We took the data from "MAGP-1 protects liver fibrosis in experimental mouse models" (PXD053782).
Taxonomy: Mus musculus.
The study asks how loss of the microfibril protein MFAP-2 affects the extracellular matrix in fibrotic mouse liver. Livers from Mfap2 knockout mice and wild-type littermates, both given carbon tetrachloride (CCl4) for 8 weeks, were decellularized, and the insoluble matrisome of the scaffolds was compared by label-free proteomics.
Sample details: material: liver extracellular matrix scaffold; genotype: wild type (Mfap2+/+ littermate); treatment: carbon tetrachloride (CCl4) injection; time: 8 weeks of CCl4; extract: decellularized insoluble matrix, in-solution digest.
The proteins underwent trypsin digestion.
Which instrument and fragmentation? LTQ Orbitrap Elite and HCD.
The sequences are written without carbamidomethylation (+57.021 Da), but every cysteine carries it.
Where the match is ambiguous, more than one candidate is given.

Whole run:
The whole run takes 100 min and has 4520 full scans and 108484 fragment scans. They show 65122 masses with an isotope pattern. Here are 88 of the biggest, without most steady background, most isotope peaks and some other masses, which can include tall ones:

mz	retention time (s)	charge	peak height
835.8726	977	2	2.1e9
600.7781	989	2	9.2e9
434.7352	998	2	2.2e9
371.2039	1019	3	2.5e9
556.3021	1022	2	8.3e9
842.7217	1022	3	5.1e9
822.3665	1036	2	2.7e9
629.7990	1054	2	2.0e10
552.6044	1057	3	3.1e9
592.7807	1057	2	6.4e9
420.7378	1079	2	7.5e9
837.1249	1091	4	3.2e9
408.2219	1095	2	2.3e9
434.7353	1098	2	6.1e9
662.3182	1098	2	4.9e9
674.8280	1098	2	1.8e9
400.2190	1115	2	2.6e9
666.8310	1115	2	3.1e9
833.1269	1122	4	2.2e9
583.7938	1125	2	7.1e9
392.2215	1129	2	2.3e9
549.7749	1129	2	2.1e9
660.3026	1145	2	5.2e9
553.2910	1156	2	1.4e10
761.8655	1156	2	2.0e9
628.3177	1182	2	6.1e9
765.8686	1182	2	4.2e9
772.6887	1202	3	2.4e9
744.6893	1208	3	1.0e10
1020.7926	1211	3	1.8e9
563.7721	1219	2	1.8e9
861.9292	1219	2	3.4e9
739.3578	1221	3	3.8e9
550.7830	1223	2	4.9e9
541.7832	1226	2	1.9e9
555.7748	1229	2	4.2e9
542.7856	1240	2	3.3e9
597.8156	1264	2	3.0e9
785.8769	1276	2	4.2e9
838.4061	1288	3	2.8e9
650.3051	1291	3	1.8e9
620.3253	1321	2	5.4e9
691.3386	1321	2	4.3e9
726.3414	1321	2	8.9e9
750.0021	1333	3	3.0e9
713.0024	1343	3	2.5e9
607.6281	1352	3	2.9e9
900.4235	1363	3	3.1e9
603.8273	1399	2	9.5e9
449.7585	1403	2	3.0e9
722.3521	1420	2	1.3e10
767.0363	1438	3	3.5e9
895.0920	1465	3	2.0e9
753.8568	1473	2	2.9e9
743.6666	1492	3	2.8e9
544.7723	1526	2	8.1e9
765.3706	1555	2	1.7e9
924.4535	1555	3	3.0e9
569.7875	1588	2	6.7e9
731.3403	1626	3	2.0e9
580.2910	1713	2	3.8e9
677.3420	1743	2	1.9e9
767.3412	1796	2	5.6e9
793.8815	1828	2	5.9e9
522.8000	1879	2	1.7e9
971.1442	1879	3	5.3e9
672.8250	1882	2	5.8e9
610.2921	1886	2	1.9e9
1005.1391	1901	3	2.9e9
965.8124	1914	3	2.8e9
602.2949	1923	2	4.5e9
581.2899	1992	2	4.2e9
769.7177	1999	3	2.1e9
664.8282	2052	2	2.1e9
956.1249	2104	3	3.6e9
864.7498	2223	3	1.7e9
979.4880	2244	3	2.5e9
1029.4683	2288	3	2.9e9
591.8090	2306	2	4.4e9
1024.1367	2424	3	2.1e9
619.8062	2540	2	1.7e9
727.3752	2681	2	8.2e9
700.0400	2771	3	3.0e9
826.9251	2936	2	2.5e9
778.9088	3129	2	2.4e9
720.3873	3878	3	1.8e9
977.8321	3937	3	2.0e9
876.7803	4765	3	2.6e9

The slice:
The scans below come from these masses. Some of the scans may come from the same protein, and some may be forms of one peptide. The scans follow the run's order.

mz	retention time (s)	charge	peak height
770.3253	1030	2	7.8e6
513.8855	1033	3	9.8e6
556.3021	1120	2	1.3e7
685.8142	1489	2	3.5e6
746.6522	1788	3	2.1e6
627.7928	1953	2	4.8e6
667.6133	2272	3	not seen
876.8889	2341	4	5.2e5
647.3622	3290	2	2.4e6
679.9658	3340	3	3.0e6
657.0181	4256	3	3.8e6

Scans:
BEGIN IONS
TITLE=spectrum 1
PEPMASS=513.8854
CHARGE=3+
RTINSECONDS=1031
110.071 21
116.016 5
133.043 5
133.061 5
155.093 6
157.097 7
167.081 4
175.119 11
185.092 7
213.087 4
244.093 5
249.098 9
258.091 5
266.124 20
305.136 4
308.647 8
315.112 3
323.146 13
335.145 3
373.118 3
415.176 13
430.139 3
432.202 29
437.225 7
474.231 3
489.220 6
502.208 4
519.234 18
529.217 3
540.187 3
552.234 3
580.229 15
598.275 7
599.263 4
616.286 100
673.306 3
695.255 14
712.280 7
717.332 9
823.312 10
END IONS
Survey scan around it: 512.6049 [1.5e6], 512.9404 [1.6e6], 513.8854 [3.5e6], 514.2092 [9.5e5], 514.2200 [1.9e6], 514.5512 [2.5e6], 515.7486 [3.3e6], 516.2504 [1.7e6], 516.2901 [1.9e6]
Peptide candidates:
#1 HQGPCDQTPSPCR [firm, 99%]
Source protein: Agrin (Agrn, A2ASQ1)
Ions assigned:
- 616.286: y5
- 432.202: y3
- 110.071: imm(H)
- 266.124: b2
- 519.234: y4
- 580.229: b5
- 695.255: b6
- 323.146: b3
- 415.176: y3-17
- 175.119: y1
- 823.312: b7
- 249.098: b2-17
- 717.332: y6
- 308.647: y5(2+)
- 185.092: internal PS
- 157.097: internal PS-28
- 598.275: y5-18
- 133.043: imm(C(cam))
- 244.093: internal DQ
- 258.091: internal PC
- 167.081: internal PS-18
- 305.136: b3-18
- 502.208: y4-17
- 599.263: y5-17
- 430.139: internal GPCD
- 315.112: internal GPC
- 335.145: y2
- 373.118: internal PCD
- 552.234: a5

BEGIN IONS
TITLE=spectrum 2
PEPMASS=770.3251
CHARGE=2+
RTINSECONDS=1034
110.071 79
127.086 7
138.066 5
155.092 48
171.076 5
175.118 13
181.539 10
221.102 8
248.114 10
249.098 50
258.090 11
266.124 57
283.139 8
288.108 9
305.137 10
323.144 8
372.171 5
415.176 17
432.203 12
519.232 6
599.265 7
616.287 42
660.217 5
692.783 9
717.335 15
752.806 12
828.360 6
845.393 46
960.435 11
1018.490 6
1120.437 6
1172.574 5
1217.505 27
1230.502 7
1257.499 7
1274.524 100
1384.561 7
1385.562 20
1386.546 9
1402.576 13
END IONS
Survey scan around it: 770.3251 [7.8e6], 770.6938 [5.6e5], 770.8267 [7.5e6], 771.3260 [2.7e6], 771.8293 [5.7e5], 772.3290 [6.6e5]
Same neutral mass as scan 1, in a different charge state and at about the same time. Recurring here: that scan's b2, b3, y1, y3, y4, y5 and y6.
Peptide candidates:
#1 HQGPCDQTPSPCR [firm, 99%]
Source protein: Agrin (Agrn, A2ASQ1)
Ions assigned:
- 1274.524: y11
- 110.071: imm(H)
- 266.124: b2
- 249.098: b2-17
- 845.393: y7
- 616.287: y5
- 1217.505: y10
- 1385.562: y12-17
- 415.176: y3-17
- 717.335: y6
- 1402.576: y12
- 175.118: y1
- 432.203: y3
- 258.090: internal PC
- 305.137: b3-18
- 248.114: b2-18
- 692.783: y12-18(2+)
- 283.139: internal QGP
- 323.144: b3
- 599.265: y5-17
- 1384.561: y12-18
- 1257.499: y11-17
- 828.360: y7-17
- 1120.437: y9
- 519.232: y4

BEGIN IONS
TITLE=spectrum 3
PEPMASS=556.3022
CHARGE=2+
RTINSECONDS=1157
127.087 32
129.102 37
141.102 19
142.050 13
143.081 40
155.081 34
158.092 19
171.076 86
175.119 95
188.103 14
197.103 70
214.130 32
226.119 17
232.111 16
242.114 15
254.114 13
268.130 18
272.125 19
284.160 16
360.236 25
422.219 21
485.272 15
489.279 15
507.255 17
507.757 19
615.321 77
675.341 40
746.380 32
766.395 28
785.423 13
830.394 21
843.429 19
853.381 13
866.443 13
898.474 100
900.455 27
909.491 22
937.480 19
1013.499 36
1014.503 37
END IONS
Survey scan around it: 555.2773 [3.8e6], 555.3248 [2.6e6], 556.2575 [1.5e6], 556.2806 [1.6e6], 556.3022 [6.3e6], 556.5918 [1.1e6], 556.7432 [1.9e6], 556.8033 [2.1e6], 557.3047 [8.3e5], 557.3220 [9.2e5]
Peptide candidates:
#1 GRGAPVDVNAR [speculative, 25%]
#2 RGGAPVDVNAR [speculative, 15%]
#3 PSSPRVNQAR [speculative, 15%]
Ions assigned, taking the likeliest candidate:
- 898.474: y9
- 175.119: y1
- 197.103: b2-17
- 214.130: b2
- 909.491: a10
- 158.092: y1-17
- 937.480: b10
- 226.119: internal GAP
- 866.443: b9

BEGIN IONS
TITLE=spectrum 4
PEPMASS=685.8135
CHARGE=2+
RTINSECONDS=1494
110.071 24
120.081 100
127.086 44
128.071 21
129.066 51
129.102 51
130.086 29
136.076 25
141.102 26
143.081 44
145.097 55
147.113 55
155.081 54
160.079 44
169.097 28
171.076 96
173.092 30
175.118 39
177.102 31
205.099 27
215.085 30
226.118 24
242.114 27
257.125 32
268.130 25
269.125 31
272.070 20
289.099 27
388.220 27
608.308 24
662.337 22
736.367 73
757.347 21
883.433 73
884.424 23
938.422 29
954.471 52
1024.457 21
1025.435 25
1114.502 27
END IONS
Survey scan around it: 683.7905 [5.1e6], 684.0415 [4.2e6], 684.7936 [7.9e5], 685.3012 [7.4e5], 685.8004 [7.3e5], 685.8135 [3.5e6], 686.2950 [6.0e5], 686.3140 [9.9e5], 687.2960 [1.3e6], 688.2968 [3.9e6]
Peptide candidates:
#1 GAQCAFGATCTVK [firm, 99%]
Source protein: Agrin (Agrn, A2ASQ1)
Ions assigned:
- 120.081: imm(F)
- 883.433: y8
- 736.367: y7
- 147.113: y1
- 954.471: y9
- 129.102: y1-18
- 129.066: b2
- 257.125: b3
- 130.086: y1-17
- 1114.502: y10
- 608.308: y5

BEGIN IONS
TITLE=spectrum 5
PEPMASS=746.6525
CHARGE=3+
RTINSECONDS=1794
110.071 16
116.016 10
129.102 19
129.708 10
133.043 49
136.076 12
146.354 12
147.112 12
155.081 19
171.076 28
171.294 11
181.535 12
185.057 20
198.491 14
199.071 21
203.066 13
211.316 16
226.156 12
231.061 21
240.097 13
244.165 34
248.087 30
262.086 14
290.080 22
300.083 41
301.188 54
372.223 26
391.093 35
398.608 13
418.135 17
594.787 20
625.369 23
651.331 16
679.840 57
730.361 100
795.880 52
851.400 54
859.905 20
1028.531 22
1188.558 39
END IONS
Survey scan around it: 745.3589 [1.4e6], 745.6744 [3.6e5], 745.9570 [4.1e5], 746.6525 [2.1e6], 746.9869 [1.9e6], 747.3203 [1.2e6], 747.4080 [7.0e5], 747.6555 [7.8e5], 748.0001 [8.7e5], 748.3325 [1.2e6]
Peptide candidates:
#1 DDCEQMTGLCSCRPGVAGPK [firm, 99%]
Source protein: Agrin (Agrn, A2ASQ1)
Ions assigned:
- 730.361: y14(2+)
- 679.840: y13(2+)
- 851.400: y16-17(2+)
- 301.188: y3
- 795.880: y15(2+)
- 133.043: imm(C(cam))
- 1188.558: y11
- 391.093: b3
- 244.165: y2
- 372.223: y4
- 625.369: y7
- 1028.531: y10
- 290.080: internal CE
- 231.061: b2
- 859.905: y16(2+)
- 594.787: y11(2+)
- 129.102: y1-18
- 155.081: internal PG
- 651.331: y12(2+)
- 262.086: internal CE-28
- 203.066: a2
- 226.156: y2-18
- 147.112: y1

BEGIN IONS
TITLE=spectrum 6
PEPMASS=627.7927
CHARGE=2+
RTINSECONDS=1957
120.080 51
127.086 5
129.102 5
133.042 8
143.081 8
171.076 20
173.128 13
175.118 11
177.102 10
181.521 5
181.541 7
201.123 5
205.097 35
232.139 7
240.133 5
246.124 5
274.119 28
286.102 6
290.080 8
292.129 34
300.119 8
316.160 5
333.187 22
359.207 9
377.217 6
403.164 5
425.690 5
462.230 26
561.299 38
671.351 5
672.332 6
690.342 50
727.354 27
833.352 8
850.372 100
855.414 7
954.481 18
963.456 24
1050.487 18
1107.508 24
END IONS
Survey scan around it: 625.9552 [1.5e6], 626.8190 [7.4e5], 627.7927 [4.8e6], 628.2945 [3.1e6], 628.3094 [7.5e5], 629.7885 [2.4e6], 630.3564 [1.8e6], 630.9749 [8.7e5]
Peptide candidates:
#1 FGSLCEVETGR [firm, 99%]
Source protein: Agrin (Agrn, A2ASQ1)
Ions assigned:
- 850.372: y7
- 120.080: imm(F)
- 690.342: y6
- 561.299: y5
- 205.097: b2
- 292.129: b3
- 274.119: b3-18
- 462.230: y4
- 963.456: y8
- 1107.508: y10
- 333.187: y3
- 1050.487: y9
- 173.128: internal SL-28
- 175.118: y1
- 177.102: a2
- 290.080: internal CE
- 133.042: imm(C(cam))
- 833.352: y7-17
- 232.139: y2
- 672.332: y6-18
- 425.690: y7(2+)
- 316.160: y3-17
- 403.164: internal LCE
- 201.123: internal SL

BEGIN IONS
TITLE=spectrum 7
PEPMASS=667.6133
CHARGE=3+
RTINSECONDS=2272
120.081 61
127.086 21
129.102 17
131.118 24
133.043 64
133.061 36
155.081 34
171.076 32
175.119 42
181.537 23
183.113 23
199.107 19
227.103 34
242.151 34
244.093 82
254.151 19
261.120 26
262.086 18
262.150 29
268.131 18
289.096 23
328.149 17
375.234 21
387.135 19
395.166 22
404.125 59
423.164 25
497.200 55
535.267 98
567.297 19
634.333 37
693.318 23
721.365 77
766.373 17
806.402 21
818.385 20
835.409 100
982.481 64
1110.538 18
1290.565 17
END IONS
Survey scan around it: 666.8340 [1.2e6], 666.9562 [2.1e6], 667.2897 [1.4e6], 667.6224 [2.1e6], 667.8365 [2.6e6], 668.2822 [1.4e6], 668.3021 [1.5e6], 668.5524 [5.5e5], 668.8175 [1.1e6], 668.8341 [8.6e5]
Peptide candidates:
#1 DQCPETCQFNSVCLSR [firm, 99%]
Source protein: Agrin (Agrn, A2ASQ1)
Ions assigned:
- 835.409: y7
- 535.267: y4
- 244.093: b2
- 721.365: y6
- 982.481: y8
- 133.043: imm(C(cam))
- 120.081: imm(F)
- 404.125: b3
- 175.119: y1
- 634.333: y5
- 227.103: internal PE
- 262.150: y2
- 289.096: internal QC
- 375.234: y3
- 818.385: y7-17
- 387.135: internal CPE
- 199.107: internal PE-28
- 1110.538: y9
- 262.086: internal TC
- 328.149: internal PET

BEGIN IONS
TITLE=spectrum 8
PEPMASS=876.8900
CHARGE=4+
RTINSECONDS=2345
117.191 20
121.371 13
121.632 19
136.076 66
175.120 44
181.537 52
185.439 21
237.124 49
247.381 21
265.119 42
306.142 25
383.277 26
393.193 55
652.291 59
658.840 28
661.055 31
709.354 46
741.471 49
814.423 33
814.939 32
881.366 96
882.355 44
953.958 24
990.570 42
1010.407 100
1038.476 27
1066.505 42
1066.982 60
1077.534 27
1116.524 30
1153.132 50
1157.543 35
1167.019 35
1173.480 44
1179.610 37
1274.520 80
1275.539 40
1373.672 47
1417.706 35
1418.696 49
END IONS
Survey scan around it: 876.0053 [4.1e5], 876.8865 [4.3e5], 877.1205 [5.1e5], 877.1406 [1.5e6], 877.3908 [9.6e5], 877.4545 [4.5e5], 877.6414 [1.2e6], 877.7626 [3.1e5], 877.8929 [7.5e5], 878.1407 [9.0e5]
Peptide candidates:
#1 LLRPENCPAQHTPICGDDGVTYENDCVMSR [good, 90%]
Source protein: Agrin (Agrn, A2ASQ1)
Ions assigned:
- 1010.407: y8
- 881.366: y7
- 1274.520: y10
- 136.076: imm(Y)
- 652.291: y5
- 393.193: y3
- 237.124: internal TY-28
- 709.354: b12(2+)
- 175.120: y1
- 1173.480: y9
- 265.119: internal TY
- 1066.505: b19(2+)
- 1179.610: b10
- 1157.543: b21-18(2+)
- 1417.706: b12
- 814.423: b14(2+)
- 658.840: b11(2+)
- 383.277: b3

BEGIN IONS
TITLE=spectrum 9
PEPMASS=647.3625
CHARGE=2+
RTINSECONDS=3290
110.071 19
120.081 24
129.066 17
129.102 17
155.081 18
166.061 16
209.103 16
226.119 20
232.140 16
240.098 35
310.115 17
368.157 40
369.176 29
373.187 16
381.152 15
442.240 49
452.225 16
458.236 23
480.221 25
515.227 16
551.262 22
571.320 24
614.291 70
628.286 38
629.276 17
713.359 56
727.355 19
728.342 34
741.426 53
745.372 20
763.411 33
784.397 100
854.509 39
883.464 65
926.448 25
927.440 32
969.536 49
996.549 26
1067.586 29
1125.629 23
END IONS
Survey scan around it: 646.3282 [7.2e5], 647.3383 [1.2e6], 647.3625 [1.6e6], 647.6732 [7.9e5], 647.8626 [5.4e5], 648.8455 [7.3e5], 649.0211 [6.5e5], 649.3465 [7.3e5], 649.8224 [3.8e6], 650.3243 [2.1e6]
Peptide candidates:
#1 APGVDLGILPEGR [firm, 99%]
Source protein: Protein Niban 1 (Niban1, Q3UW53)
Ions assigned:
- 741.426: y7
- 969.536: y9
- 854.509: y8
- 369.176: internal PGVD
- 571.320: y5
- 458.236: y4
- 1125.629: y11
- 226.119: b3
- 232.140: y2

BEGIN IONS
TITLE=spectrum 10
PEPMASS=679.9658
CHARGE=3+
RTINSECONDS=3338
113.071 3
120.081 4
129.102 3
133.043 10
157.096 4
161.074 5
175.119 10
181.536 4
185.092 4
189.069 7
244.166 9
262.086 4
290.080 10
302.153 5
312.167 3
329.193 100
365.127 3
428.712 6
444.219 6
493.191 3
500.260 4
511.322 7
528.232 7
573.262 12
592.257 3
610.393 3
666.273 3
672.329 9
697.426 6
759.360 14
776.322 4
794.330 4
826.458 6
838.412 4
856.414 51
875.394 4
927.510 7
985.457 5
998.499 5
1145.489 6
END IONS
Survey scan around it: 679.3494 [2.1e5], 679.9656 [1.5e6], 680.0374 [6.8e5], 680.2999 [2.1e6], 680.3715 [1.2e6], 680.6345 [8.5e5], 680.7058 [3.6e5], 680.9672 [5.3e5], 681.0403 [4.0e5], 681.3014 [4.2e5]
Peptide candidates:
#1 GMLCGFGAVCEPSVEDPGR [firm, 99%]
Source protein: Agrin (Agrn, A2ASQ1)
Ions assigned:
- 329.193: y3
- 856.414: y8
- 759.360: y7
- 573.262: y5
- 290.080: internal CE
- 133.043: imm(C(cam))
- 175.119: y1
- 672.329: y6
- 528.232: internal PSVED
- 189.069: b2
- 444.219: y4
- 428.712: y8(2+)
- 1145.489: y10
- 161.074: a2
- 985.457: y9
- 302.153: b3
- 185.092: internal PS
- 120.081: imm(F)
- 776.322: b8-18
- 875.394: b9-18
- 838.412: y8-18
- 794.330: b8
- 157.096: internal PS-28
- 262.086: internal CE-28
- 312.167: y3-17
- 666.273: b6
- 365.127: internal CGF

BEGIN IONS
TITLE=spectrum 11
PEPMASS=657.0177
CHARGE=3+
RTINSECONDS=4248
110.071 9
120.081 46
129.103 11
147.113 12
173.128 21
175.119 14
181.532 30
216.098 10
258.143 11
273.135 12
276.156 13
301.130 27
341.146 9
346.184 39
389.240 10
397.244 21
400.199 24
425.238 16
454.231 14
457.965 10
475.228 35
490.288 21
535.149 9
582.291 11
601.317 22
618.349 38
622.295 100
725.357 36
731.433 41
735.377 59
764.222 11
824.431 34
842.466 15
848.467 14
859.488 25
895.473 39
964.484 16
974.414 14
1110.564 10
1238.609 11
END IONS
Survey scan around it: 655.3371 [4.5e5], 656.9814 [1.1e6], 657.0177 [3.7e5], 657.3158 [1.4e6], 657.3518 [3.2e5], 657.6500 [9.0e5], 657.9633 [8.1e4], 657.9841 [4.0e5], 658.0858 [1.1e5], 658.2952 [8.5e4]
Peptide candidates:
#1 [Gln->pyro-Glu]-QSLIYHVASQQIQTLEK [firm, 99%]
Source protein: Glycine N-acyltransferase-like protein Keg1 (Keg1, Q9DCY0)
Ions assigned:
- 731.433: y6
- 895.473: b8
- 618.349: y5
- 725.357: b6
- 824.431: b7
- 301.130: internal YH
- 859.488: y7
- 400.199: internal YHV
- 601.317: y5-17
- 490.288: y4
- 397.244: a4
- 964.484: b9-18
- 425.238: b4
- 842.466: y7-17
- 276.156: y2
- 273.135: internal YH-28
- 147.113: y1
- 1238.609: b11
- 258.143: y2-18
- 129.103: y1-18
- 389.240: y3
- 1110.564: b10
- 216.098: internal SQ
- 110.071: imm(H)

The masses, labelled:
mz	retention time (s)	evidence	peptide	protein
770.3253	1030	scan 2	HQGPCDQTPSPCR	Agrn
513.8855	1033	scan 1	HQGPCDQTPSPCR	Agrn
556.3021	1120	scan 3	GRGAPVDVNAR (only a guess)	-
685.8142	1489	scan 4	GAQCAFGATCTVK	Agrn
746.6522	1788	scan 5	DDCEQMTGLCSCRPGVAGPK	Agrn
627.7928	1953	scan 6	FGSLCEVETGR	Agrn
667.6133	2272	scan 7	DQCPETCQFNSVCLSR	Agrn
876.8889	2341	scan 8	LLRPENCPAQHTPICGDDGVTYENDCVMSR	Agrn
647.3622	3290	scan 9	APGVDLGILPEGR	Niban1
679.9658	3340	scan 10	GMLCGFGAVCEPSVEDPGR	Agrn
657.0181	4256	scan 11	[Gln->pyro-Glu]-QSLIYHVASQQIQTLEK	Keg1

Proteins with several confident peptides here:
- Scans 1, 2, 4, 5, 6, 7, 8 and 10: 7 peptides of Agrin (Agrn, A2ASQ1). These scans cover residues 69-87, 238-267, 288-303, 352-377, 437-447 and 752-771 of its 1950 residues.